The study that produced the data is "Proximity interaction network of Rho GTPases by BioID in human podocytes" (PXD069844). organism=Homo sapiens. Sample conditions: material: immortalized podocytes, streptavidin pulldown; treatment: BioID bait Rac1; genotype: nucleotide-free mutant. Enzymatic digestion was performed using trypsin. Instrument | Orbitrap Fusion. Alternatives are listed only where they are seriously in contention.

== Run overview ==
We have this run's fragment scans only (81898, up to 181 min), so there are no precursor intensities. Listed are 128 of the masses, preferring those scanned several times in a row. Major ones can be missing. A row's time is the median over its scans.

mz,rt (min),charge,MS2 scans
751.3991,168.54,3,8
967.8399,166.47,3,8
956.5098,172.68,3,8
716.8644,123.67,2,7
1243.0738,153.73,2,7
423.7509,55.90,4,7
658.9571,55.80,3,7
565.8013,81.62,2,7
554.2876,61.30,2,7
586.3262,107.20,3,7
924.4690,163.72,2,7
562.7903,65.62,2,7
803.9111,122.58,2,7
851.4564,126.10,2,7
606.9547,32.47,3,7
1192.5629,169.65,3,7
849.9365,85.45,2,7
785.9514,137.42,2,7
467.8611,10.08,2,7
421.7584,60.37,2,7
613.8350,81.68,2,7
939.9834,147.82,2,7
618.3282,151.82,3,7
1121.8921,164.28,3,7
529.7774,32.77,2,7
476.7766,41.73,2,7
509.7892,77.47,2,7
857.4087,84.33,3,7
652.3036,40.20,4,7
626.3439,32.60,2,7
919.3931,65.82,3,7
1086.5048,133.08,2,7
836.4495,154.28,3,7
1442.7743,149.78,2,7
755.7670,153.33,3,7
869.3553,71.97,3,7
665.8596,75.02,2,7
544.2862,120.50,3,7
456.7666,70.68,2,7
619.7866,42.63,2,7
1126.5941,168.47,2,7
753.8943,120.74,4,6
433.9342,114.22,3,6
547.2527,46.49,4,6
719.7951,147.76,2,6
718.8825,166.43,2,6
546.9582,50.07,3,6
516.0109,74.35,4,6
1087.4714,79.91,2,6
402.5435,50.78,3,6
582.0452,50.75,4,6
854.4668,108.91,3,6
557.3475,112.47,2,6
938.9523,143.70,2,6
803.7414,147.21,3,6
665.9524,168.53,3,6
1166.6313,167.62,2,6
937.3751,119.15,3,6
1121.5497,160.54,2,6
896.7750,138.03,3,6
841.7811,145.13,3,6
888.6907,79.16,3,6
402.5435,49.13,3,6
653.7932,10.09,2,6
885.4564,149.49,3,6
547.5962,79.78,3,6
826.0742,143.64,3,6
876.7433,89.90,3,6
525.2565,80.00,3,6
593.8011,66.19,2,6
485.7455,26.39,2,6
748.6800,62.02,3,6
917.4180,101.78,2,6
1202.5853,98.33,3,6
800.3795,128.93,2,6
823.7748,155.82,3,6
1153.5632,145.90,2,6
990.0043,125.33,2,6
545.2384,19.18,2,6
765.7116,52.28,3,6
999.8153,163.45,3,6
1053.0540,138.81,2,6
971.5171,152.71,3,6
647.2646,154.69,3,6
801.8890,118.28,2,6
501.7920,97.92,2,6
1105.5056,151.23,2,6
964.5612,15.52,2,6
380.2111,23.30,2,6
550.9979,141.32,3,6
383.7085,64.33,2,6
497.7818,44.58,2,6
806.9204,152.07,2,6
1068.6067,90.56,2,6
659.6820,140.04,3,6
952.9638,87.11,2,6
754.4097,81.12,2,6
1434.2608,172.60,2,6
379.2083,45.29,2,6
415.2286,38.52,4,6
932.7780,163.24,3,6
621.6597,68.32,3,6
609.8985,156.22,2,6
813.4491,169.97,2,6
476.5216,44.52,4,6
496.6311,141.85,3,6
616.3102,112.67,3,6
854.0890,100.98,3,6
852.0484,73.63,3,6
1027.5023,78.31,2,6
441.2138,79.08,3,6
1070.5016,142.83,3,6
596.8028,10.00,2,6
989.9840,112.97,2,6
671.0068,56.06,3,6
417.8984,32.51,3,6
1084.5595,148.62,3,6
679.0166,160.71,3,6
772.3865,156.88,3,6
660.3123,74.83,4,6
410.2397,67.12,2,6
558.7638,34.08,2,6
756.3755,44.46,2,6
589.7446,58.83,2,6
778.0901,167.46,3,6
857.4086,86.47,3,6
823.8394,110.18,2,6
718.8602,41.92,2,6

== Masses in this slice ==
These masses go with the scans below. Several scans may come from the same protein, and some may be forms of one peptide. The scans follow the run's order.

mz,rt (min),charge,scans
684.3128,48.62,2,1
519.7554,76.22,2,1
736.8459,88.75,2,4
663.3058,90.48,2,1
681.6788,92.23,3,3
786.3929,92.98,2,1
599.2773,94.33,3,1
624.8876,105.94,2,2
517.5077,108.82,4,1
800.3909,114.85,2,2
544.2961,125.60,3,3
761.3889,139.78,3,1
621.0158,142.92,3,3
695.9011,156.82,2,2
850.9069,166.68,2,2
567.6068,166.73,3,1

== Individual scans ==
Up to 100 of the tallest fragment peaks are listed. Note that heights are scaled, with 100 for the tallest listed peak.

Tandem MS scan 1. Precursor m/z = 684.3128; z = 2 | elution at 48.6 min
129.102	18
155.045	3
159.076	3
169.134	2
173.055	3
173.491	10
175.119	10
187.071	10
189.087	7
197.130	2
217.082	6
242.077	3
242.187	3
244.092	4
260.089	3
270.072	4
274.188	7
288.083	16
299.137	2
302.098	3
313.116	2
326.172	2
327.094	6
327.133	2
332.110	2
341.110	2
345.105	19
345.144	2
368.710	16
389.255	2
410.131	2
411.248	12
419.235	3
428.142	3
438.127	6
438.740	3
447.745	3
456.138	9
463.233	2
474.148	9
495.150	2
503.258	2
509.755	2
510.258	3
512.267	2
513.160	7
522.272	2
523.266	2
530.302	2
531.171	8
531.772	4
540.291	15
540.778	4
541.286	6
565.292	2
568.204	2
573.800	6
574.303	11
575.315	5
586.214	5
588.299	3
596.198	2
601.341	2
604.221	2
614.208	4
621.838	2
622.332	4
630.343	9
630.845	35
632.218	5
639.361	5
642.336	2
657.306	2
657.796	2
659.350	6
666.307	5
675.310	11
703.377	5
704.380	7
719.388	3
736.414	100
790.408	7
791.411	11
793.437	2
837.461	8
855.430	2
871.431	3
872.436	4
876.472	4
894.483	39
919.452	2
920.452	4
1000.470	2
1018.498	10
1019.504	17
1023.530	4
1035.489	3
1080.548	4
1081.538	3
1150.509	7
Matched peaks: 155.045 [b2-H2O]; 159.076 [int(GT)]; 169.134 [int(PV-CO)]; 173.055 [b2]; 175.119 [y1]; 187.071 [int(GE)]; 197.130 [int(PV)]; 244.092 [int(GEG)]; 260.089 [a3]; 270.072 [b3-H2O]; 274.188 [y2]; 288.083 [b3]; 302.098 [int(DGE)]; 326.172 [int(PVE)]; 327.094 [b4-H2O]; 345.105 [b4]; 345.144 [int(GEGT)]; 368.710 [y6^2+]; 411.248 [y3]; 419.235 [y7^2+]; 438.740 [y8-H2O^2+]; 447.745 [y8^2+]; 456.138 [b5-H2O]; 463.233 [int(PVEH)]; 474.148 [b5]; 503.258 [y9-H2O^2+]; 512.267 [y9^2+]; 513.160 [b6-H2O]; 523.266 [y4-NH3]; 531.171 [b6]; 531.772 [y10-H2O^2+]; 540.291 [y4]; 540.778 [y10^2+]; 604.221 [a7]; 614.208 [b7-H2O]; 622.332 [y5-NH3]; 632.218 [b7]; 639.361 [y5]; 675.310 [parent-H2O^2+]; 719.388 [y6-NH3]; 736.414 [y6]; 837.461 [y7]; 876.472 [y8-H2O]; 894.483 [y8]; 1023.530 [y9]; 1080.548 [y10]
Candidate sequences:
  (fo)-SGDGEGTPVEHVR: 0.80
  S(fo)GDGEGTPVEHVR: 0.10
The peaks do not settle the modification site.

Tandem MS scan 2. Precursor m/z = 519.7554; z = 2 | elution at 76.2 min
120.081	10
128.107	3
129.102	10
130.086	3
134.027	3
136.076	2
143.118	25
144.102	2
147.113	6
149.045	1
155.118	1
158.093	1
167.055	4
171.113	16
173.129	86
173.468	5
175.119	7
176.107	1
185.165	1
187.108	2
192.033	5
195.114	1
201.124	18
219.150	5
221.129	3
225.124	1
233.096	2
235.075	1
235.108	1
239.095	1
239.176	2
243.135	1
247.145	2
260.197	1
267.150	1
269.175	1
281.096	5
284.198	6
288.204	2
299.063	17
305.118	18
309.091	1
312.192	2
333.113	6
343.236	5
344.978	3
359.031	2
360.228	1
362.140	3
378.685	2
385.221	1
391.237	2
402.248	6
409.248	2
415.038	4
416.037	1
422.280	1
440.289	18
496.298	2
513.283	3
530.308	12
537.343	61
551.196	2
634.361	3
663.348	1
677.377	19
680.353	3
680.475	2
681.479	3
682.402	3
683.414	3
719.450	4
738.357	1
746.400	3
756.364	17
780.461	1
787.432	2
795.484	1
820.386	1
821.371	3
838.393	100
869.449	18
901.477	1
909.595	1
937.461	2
Matched peaks: 120.081 [F immonium]; 158.093 [y1-NH3]; 173.129 [a2]; 175.119 [y1]; 201.124 [b2]; 281.096 [int(C(cm)F-CO)]; 288.204 [y2]; 309.091 [int(C(cm)F)]; 362.140 [b3]; 385.221 [y3-NH3]; 402.248 [y3]; 513.283 [y4-NH3]; 530.308 [y4]; 551.196 [int(C(cm)FQN)]; 677.377 [y5]; 821.371 [y6-NH3]; 838.393 [y6]; 937.461 [y7]
Candidate sequences:
  TVC(cm)FQNLR: 0.99

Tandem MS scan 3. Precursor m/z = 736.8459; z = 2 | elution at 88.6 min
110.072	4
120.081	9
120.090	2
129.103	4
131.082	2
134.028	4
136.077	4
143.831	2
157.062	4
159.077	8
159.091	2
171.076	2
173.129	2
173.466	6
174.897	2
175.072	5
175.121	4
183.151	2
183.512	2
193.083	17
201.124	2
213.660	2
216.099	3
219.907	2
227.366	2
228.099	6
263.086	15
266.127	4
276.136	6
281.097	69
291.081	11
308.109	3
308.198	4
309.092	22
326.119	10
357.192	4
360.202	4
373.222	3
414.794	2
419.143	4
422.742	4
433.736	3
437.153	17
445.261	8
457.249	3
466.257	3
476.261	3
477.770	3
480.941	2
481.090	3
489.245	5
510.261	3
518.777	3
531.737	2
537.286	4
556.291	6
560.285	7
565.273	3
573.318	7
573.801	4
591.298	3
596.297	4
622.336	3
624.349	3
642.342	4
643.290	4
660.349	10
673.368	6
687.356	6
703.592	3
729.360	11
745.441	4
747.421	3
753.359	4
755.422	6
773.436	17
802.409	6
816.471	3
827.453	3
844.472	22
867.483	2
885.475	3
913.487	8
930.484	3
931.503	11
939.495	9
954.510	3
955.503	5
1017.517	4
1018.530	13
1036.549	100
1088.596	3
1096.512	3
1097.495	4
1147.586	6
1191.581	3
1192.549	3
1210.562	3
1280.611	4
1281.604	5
Matched peaks: 110.072 [H immonium]; 120.081 [F immonium]; 131.082 [int(AS-CO)]; 134.028 [a1]; 159.077 [int(AS)]; 173.129 [int(SL-CO)]; 175.072 [y2-H2O]; 193.083 [y2]; 201.124 [int(SL)]; 216.099 [int(QS)]; 266.127 [int(HQ)]; 276.136 [int(FQ)]; 281.097 [a2]; 291.081 [b2-H2O]; 308.198 [int(PPI)]; 309.092 [b2]; 419.143 [b3-H2O]; 437.153 [b3]; 445.261 [int(PPIH)]; 476.261 [int(PIHQ)]; 510.261 [y10-NH3^2+]; 518.777 [y10^2+]; 573.318 [int(PPIHQ)]; 573.801 [y11-H2O^2+]; 660.349 [int(PPIHQS)]; 729.360 [y7]; 939.495 [y9]; 1018.530 [y10-H2O]; 1036.549 [y10]; 1147.586 [y11-NH3]; 1191.581 [b10-H2O]; 1192.549 [b10-NH3]; 1280.611 [b11]; 1281.604 [b11 M+1]
Candidate sequences:
  C(cm)FQPPIHQSLASS: 0.90

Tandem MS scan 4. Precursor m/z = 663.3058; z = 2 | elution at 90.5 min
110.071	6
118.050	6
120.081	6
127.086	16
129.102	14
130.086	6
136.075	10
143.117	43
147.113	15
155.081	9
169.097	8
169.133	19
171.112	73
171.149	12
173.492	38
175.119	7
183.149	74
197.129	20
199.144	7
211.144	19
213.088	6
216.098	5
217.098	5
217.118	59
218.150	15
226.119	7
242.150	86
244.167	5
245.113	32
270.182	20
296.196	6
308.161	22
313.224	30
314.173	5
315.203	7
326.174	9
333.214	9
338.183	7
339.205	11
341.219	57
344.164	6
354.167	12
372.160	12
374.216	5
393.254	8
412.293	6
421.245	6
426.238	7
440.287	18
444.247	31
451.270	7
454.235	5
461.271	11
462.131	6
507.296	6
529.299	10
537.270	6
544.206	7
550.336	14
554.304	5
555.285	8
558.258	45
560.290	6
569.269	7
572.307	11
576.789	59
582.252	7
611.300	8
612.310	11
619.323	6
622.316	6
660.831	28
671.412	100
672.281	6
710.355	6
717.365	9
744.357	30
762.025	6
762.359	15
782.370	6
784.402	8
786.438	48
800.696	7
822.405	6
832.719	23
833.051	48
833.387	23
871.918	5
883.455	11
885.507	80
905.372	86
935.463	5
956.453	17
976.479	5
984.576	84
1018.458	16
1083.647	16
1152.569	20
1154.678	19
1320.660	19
Matched peaks: 129.102 [y1-H2O]; 130.086 [y1-NH3]; 147.113 [y1]; 218.150 [y2]; 308.161 [b3]; 344.164 [y6^2+]; 421.245 [b4]; 426.238 [y4-H2O]; 444.247 [y4]; 555.285 [y5-NH3]; 558.258 [y10^2+]; 572.307 [y5]; 582.252 [b5]; 744.357 [y7]; 905.372 [y8]; 1018.458 [y9]
Candidate sequences:
  (pyro)-QVPIC(cm)GDQPEAK: 0.99

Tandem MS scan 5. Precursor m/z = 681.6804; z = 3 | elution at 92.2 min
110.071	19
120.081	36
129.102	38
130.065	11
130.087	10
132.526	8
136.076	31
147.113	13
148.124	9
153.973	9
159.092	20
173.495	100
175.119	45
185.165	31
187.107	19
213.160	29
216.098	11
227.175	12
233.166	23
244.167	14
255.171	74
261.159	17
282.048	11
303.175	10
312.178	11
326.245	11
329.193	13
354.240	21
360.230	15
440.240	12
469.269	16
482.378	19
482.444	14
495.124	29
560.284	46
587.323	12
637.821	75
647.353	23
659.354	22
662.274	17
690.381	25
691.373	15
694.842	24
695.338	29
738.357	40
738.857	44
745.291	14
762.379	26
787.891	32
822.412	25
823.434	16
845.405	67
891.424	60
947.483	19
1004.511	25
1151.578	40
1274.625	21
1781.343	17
Matched peaks: 110.071 [H immonium]; 175.119 [y1]; 227.175 [a2]; 255.171 [b2]; 312.178 [y2]; 326.245 [a3]; 354.240 [b3]; 440.240 [y3]; 469.269 [b4]; 637.821 [y10^2+]; 690.381 [y5]; 694.842 [y11^2+]; 695.338 [y11^2+ M+1]; 738.357 [y12^2+]; 738.857 [y12^2+ M+1]; 787.891 [y13^2+]; 845.405 [y14^2+]; 947.483 [y7]; 1274.625 [y10]
Candidate sequences:
  (fo)-ILVDVSNPTEQEHLQHR: 0.80

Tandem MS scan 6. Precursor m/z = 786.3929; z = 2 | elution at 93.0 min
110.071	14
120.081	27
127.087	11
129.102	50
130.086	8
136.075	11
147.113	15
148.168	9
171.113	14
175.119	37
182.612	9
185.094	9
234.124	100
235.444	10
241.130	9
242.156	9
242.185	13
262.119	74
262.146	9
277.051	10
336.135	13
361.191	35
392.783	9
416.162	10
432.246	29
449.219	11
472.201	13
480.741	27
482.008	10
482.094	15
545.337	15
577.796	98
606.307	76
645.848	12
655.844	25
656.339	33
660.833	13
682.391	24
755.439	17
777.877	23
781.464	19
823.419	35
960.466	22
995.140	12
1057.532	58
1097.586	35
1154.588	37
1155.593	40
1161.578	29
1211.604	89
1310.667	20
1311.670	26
Matched peaks: 110.071 [H immonium]; 120.081 [F immonium]; 175.119 [y1]; 234.124 [a2]; 262.119 [b2]; 336.135 [y2]; 361.191 [b3]; 449.219 [y3]; 480.741 [y7^2+]; 577.796 [y9^2+]; 606.307 [y10^2+]; 655.844 [y11^2+]; 777.877 [parent-NH3^2+]; 823.419 [y6]; 960.466 [y7]; 1057.532 [y8]; 1154.588 [y9]; 1155.593 [y9 M+1]; 1211.604 [y10]; 1310.667 [y11]; 1311.670 [y11 M+1]
Candidate sequences:
  NFVGPPHFQVIC(cm)R: 0.99

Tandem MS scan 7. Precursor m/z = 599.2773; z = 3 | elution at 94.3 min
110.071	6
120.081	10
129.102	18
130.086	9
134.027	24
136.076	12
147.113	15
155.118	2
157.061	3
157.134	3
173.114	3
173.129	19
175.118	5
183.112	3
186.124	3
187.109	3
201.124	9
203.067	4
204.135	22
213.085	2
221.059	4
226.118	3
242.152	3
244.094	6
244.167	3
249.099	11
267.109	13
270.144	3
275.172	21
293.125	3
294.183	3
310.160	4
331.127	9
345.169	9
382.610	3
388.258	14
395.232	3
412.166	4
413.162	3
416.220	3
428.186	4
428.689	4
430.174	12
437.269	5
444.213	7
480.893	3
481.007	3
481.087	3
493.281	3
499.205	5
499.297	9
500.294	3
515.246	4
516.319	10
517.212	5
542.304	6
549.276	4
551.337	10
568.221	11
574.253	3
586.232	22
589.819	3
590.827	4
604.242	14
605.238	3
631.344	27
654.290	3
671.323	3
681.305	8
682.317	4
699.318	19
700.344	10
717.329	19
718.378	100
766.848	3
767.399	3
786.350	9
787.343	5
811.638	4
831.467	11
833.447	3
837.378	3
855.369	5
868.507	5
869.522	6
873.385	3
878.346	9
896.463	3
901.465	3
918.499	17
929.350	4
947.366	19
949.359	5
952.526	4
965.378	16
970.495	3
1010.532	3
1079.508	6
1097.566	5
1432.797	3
Matched peaks: 110.071 [H immonium]; 129.102 [y1-H2O]; 130.086 [y1-NH3]; 136.076 [Y immonium]; 147.113 [y1]; 173.129 [int(SL-CO)]; 183.112 [int(SL-H2O)]; 186.124 [y2-H2O]; 187.109 [y2-NH3]; 201.124 [int(SL)]; 203.067 [int(SD)]; 204.135 [y2]; 242.152 [int(QL)]; 244.094 [int(DQ)]; 249.099 [b2-H2O]; 267.109 [b2]; 275.172 [y3]; 331.127 [int(SDQ)]; 388.258 [y4]; 412.166 [b3-H2O]; 430.174 [b3]; 444.213 [int(LSDQ)]; 499.205 [b4-H2O]; 499.297 [y5-NH3]; 516.319 [y5]; 517.212 [b4]; 574.253 [b10-H2O^2+]; 586.232 [b5-H2O]; 604.242 [b5]; 631.344 [y6]; 699.318 [b6-H2O]; 717.329 [b6]; 718.378 [y7]; 831.467 [y8]; 878.346 [b7]; 901.465 [y9-NH3]; 918.499 [y9]; 947.366 [b8-H2O]; 965.378 [b8]; 1079.508 [y10]
Candidate sequences:
  EHYSSLC(cm)SLSDQLAGK: 0.99

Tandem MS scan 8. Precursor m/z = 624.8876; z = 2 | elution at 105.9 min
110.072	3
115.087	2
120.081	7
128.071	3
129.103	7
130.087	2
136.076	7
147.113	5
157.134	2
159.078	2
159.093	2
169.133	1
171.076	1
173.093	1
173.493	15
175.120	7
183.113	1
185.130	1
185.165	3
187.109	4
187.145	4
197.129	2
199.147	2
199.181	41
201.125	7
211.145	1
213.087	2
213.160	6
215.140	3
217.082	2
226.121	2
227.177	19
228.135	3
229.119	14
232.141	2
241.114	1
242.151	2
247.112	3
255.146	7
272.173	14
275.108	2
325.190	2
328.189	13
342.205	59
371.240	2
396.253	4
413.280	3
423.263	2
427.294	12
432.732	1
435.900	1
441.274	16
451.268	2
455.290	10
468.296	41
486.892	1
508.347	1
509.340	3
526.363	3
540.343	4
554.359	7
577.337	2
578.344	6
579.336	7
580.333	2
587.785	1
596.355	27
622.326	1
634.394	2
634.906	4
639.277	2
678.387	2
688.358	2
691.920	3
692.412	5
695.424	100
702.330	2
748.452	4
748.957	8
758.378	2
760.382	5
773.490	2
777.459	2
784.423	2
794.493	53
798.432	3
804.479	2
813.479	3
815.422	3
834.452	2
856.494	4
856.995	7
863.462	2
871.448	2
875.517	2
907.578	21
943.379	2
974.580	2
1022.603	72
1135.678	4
Matched peaks: 169.133 [int(PV-CO)]; 175.120 [y1]; 185.165 [int(LV-CO)]; 197.129 [int(PV)]; 199.147 [int(VV)]; 199.181 [a2]; 201.125 [int(LD-CO)]; 213.160 [int(LV)]; 226.121 [int(QP)]; 227.177 [b2]; 228.135 [int(VQ)]; 229.119 [int(LD)]; 255.146 [y2-NH3]; 272.173 [y2]; 325.190 [int(VQP)]; 328.189 [int(DLV)]; 342.205 [b3]; 371.240 [y3]; 427.294 [a4]; 441.274 [int(LDLV)]; 451.268 [y4-NH3]; 455.290 [b4]; 468.296 [y4]; 526.363 [a5]; 554.359 [b5]; 596.355 [y5]; 695.424 [y6]; 777.459 [y7-NH3]; 794.493 [y7]; 907.578 [y8]; 1022.603 [y9]
Candidate sequences:
  LLDLVVQPVPR: 0.90
  VIEVLHGLQLK: 0.05
More than one peptide fits the precursor and some of the fragments.

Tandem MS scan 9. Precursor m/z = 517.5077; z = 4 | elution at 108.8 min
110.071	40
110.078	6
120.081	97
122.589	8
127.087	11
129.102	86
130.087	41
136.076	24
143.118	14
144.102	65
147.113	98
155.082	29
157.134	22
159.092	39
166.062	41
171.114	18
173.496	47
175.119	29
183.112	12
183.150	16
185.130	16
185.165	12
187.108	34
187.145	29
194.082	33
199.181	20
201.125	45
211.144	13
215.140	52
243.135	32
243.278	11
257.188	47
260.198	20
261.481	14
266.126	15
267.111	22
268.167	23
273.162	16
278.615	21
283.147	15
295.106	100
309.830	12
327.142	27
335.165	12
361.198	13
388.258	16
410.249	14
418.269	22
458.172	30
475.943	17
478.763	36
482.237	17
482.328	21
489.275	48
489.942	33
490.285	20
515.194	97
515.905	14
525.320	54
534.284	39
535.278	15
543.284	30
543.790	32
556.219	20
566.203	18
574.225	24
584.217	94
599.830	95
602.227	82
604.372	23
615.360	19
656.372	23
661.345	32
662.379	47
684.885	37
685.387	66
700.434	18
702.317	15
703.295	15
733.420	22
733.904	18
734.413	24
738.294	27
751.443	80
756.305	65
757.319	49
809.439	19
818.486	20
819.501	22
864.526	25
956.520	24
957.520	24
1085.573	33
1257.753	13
Matched peaks: 110.071 [H immonium]; 120.081 [F immonium]; 127.087 [int(PG-CO)]; 129.102 [y1-H2O]; 130.087 [y1-NH3]; 136.076 [Y immonium]; 143.118 [int(GI-CO)]; 147.113 [y1]; 155.082 [int(PG)]; 166.062 [b1]; 171.114 [int(GI)]; 215.140 [int(LE-CO)]; 243.135 [int(LE)]; 260.198 [y2]; 266.126 [int(HQ)]; 267.111 [a2]; 268.167 [int(PGI)]; 295.106 [b2]; 388.258 [y3]; 458.172 [b3]; 478.763 [y7^2+]; 489.275 [y12^3+]; 515.194 [b4]; 525.320 [y4]; 534.284 [y8-H2O^2+]; 543.284 [y8^2+]; 543.790 [y8^2+ M+1]; 584.217 [b5-H2O]; 599.830 [y9^2+]; 602.227 [b5]; 656.372 [y10^2+]; 662.379 [y5]; 684.885 [y11^2+]; 733.420 [y12^2+]; 738.294 [b7-H2O]; 756.305 [b7]; 809.439 [y6]; 956.520 [y7]; 957.520 [y7 M+1]; 1085.573 [y8]
Candidate sequences:
  (fo)-HEYGSPGILEFFHHQLK: 0.70

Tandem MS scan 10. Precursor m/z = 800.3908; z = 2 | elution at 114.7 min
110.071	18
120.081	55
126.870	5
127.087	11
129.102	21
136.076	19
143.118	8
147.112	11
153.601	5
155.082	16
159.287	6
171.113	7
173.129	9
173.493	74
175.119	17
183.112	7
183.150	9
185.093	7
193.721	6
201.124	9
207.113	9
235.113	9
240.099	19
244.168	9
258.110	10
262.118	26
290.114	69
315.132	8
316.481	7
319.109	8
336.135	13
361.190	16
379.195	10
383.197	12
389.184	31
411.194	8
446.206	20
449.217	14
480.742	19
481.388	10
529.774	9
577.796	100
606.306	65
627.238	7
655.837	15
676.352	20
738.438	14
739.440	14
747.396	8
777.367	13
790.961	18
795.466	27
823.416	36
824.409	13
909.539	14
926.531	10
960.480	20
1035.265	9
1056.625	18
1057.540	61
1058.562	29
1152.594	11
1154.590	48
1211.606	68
Relative to scan 6, the neutral mass is about 28.00 Da heavier. The peaks in common include that scan's y7, y7^2+, y8, y9, y9^2+, y10, y10^2+ and y11^2+. Shifted by that mass: scan 6's b2 to 290.114, b3 to 389.184.
Matched peaks: 110.071 [H immonium]; 120.081 [F immonium]; 127.087 [int(GP-CO)]; 155.082 [int(GP)]; 175.119 [y1]; 262.118 [a2]; 290.114 [b2]; 319.109 [y2-NH3]; 336.135 [y2]; 361.190 [a3]; 389.184 [b3]; 446.206 [b4]; 449.217 [y3]; 480.742 [y7^2+]; 577.796 [y9^2+]; 606.306 [y10^2+]; 655.837 [y11^2+]; 676.352 [y5]; 777.367 [b7]; 823.416 [y6]; 960.480 [y7]; 1057.540 [y8]; 1154.590 [y9]; 1211.606 [y10]
Candidate sequences:
  (fo)-NFVGPPHFQVIC(cm)R: 0.90

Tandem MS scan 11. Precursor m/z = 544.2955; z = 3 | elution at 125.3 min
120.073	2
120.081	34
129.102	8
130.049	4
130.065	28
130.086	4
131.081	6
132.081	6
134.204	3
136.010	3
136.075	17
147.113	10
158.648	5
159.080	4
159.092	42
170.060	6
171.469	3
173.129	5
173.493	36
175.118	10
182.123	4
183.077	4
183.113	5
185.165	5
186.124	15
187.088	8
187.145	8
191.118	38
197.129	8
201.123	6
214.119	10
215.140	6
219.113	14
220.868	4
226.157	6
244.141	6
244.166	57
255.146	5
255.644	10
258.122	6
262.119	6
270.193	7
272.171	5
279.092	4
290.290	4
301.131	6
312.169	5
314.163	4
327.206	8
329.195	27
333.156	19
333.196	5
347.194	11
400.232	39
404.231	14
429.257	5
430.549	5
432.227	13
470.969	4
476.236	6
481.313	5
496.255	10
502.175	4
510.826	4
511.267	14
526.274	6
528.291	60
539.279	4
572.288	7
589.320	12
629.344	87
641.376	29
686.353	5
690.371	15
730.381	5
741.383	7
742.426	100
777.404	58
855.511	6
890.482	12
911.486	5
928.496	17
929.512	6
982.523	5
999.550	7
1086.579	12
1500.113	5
Matched peaks: 120.081 [F immonium]; 159.092 [W immonium]; 173.129 [int(IS-CO)]; 175.118 [y1]; 183.113 [int(IS-H2O)]; 186.124 [int(NV-CO)]; 187.145 [int(TL-CO)]; 191.118 [a2]; 197.129 [int(TL-H2O)]; 201.123 [int(IS)]; 214.119 [int(NV)]; 215.140 [int(TL)]; 219.113 [b2]; 255.146 [y2-NH3]; 258.122 [int(AW)]; 262.119 [int(FN)]; 272.171 [y2]; 312.169 [y3-NH3]; 327.206 [int(NVI)]; 329.195 [y3]; 333.156 [b3]; 400.232 [y4]; 404.231 [a4]; 432.227 [b4]; 511.267 [y5-NH3]; 528.291 [y5]; 641.376 [y6]; 686.353 [b7-NH3]; 742.426 [y7]; 911.486 [y8-NH3]; 928.496 [y8]; 982.523 [y9-NH3]; 999.550 [y9]; 1086.579 [y10]
Candidate sequences:
  AFNVISAWTLQAGPR: 0.99
Probable second peptide in the scan: RIPFDLLSTLEAEK (3+), giving 147.113 [y1]; 270.193 [b2]; 347.194 [y3]; 476.236 [y4]; 589.320 [y5]; 629.344 [b5]; 690.371 [y6]; 777.404 [y7]; 855.511 [b7]; 890.482 [y8]

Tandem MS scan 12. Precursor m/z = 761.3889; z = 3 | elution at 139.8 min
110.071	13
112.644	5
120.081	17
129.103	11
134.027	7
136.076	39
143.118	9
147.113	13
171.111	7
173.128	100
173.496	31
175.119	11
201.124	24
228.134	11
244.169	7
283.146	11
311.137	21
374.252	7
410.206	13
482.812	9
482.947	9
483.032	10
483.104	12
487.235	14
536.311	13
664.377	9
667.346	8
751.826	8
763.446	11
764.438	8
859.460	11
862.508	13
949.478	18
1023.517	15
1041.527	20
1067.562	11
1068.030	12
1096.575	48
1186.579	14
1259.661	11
Matched peaks: 110.071 [H immonium]; 120.081 [F immonium]; 129.103 [y1-H2O]; 136.076 [Y immonium]; 147.113 [y1]; 173.128 [a2]; 201.124 [b2]; 228.134 [int(VQ)]; 487.235 [int(SVYH)]; 536.311 [y4]; 664.377 [y5]; 763.446 [y6]; 862.508 [y7]; 1023.517 [y8]; 1041.527 [y17^2+]; 1096.575 [b10]; 1186.579 [y9]; 1259.661 [b11]
Candidate sequences:
  SLSVYHPQLAYC(cm)VVQFLEK: 0.90

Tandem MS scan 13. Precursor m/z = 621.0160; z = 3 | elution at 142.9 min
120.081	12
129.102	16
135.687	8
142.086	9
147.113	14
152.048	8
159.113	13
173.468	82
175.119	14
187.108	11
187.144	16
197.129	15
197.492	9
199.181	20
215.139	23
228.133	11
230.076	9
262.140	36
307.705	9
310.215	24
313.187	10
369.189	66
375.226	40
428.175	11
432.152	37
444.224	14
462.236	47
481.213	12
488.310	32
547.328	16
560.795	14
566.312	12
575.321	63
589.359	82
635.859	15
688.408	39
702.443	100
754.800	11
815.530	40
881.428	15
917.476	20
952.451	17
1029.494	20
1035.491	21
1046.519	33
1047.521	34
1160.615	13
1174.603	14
Matched peaks: 120.081 [F immonium]; 129.102 [y1-H2O]; 147.113 [y1]; 159.113 [a1]; 187.144 [int(IT-CO)]; 197.129 [int(IT-H2O)]; 215.139 [int(IT)]; 228.133 [int(LN)]; 230.076 [int(ND)]; 262.140 [y2]; 375.226 [y3]; 444.224 [b3-H2O]; 462.236 [b3]; 488.310 [y4]; 547.328 [a4]; 575.321 [b4]; 589.359 [y5]; 688.408 [b5]; 702.443 [y6]; 815.530 [y7]; 917.476 [b7]; 1029.494 [b8-NH3]; 1046.519 [b8]; 1047.521 [b8 M+1]
Candidate sequences:
  K(cm)FQILNDEIITILDK: 0.75

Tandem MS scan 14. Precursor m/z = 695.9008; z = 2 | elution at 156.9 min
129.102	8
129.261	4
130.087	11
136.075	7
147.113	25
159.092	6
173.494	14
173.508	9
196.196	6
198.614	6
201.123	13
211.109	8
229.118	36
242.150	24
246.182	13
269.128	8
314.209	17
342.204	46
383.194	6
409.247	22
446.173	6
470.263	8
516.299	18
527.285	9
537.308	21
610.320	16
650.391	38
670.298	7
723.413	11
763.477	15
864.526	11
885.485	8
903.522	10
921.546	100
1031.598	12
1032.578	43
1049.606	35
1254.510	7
Matched peaks: 129.102 [y1-H2O]; 130.087 [y1-NH3]; 136.075 [Y immonium]; 147.113 [y1]; 201.123 [a2]; 211.109 [b2-H2O]; 229.118 [b2]; 242.150 [int(LQ)]; 246.182 [y2]; 314.209 [a3]; 342.204 [b3]; 409.247 [y3]; 470.263 [b4]; 516.299 [y9-H2O^2+]; 527.285 [b5]; 537.308 [y4]; 610.320 [b6-H2O]; 650.391 [y5]; 723.413 [b7-H2O]; 763.477 [y6]; 864.526 [y7]; 921.546 [y8]; 1031.598 [y9-H2O]; 1032.578 [y9-NH3]; 1049.606 [y9]
Candidate sequences:
  (fo)-SLLQGTILQYVK: 0.90

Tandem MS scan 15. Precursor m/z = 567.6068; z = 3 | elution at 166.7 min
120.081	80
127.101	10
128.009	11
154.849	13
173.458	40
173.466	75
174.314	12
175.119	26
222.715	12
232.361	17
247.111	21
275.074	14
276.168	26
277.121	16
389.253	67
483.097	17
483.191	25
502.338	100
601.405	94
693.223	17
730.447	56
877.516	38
Matched peaks: 120.081 [F immonium]; 175.119 [y1]; 247.111 [a2]; 276.168 [y2]; 277.121 [int(FE)]; 389.253 [y3]; 502.338 [y4]; 601.405 [y5]; 730.447 [y6]; 877.516 [y7]
Candidate sequences:
  LC(cm)C(cm)GLSMFEVILTR: 0.99

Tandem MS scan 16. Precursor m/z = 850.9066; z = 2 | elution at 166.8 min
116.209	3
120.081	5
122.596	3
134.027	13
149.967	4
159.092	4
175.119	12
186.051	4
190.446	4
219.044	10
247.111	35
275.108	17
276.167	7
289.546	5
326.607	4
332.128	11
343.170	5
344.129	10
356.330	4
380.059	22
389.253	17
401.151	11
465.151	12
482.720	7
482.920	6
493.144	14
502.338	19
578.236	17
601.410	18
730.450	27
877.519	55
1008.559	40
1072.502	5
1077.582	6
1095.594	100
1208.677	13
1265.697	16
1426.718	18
The same neutral mass as scan 15, in a different charge state and at about the same time. Recurring here: that scan's y1, y2, y3, y4, y5, y6 and y7.
Matched peaks: 120.081 [F immonium]; 175.119 [y1]; 219.044 [int(C(cm)G)]; 247.111 [a2]; 275.108 [b2]; 276.167 [y2]; 332.128 [int(C(cm)GL)]; 380.059 [int(C(cm)C(cm)G)]; 389.253 [y3]; 465.151 [a4]; 493.144 [b4]; 502.338 [y4]; 601.410 [y5]; 730.450 [y6]; 877.519 [y7]; 1008.559 [y8]; 1077.582 [y9-H2O]; 1095.594 [y9]; 1208.677 [y10]; 1265.697 [y11]; 1426.718 [y12]
Candidate sequences:
  LC(cm)C(cm)GLSMFEVILTR: 0.99

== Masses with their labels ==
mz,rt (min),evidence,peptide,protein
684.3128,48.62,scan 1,(fo)-SGDGEGTPVEHVR (site uncertain),CYFIP1
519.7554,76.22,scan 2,TVC(cm)FQNLR,CYFIP1
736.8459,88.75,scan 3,C(cm)FQPPIHQSLASS,CYFIP1
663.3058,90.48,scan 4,(pyro)-QVPIC(cm)GDQPEAK,STEAP3
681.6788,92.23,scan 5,(fo)-ILVDVSNPTEQEHLQHR (uncertain),"STEAP3, if the peptide is right"
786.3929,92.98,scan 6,NFVGPPHFQVIC(cm)R,CYFIP1
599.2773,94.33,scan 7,EHYSSLC(cm)SLSDQLAGK,STEAP3
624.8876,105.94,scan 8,LLDLVVQPVPR,AHCTF1
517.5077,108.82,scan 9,(fo)-HEYGSPGILEFFHHQLK (uncertain),"CYFIP1 (or a close relative), if the peptide is right"
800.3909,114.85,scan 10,(fo)-NFVGPPHFQVIC(cm)R,CYFIP1
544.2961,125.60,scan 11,AFNVISAWTLQAGPR,STEAP3
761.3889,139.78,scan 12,SLSVYHPQLAYC(cm)VVQFLEK,PPP2R5D (or a close relative)
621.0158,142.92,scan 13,K(cm)FQILNDEIITILDK (uncertain),"CYFIP1, if the peptide is right"
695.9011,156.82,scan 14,(fo)-SLLQGTILQYVK,CYFIP1 (or a close relative)
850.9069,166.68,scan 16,LC(cm)C(cm)GLSMFEVILTR,CYFIP1 (or a close relative)
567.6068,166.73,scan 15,LC(cm)C(cm)GLSMFEVILTR,CYFIP1 (or a close relative)

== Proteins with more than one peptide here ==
- Scans 1, 2, 3, 6, 10, 14, 15 and 16: 6 peptides of Cytoplasmic FMR1-interacting protein 1 (CYFIP1, Q7L576). These scans cover residues 907-919, 939-950, 991-998, 1086-1099 and 1228-1253 of its 1253 residues. 2 of the peptides could also come from a close relative. Scans 9 and 13 may belong here too.
- Scans 4, 7 and 11: 3 peptides of Metalloreductase STEAP3 (STEAP3, Q658P3). These scans cover residues 94-109, 145-159 and 164-175 of its 488 residues. Scan 5 may belong here too.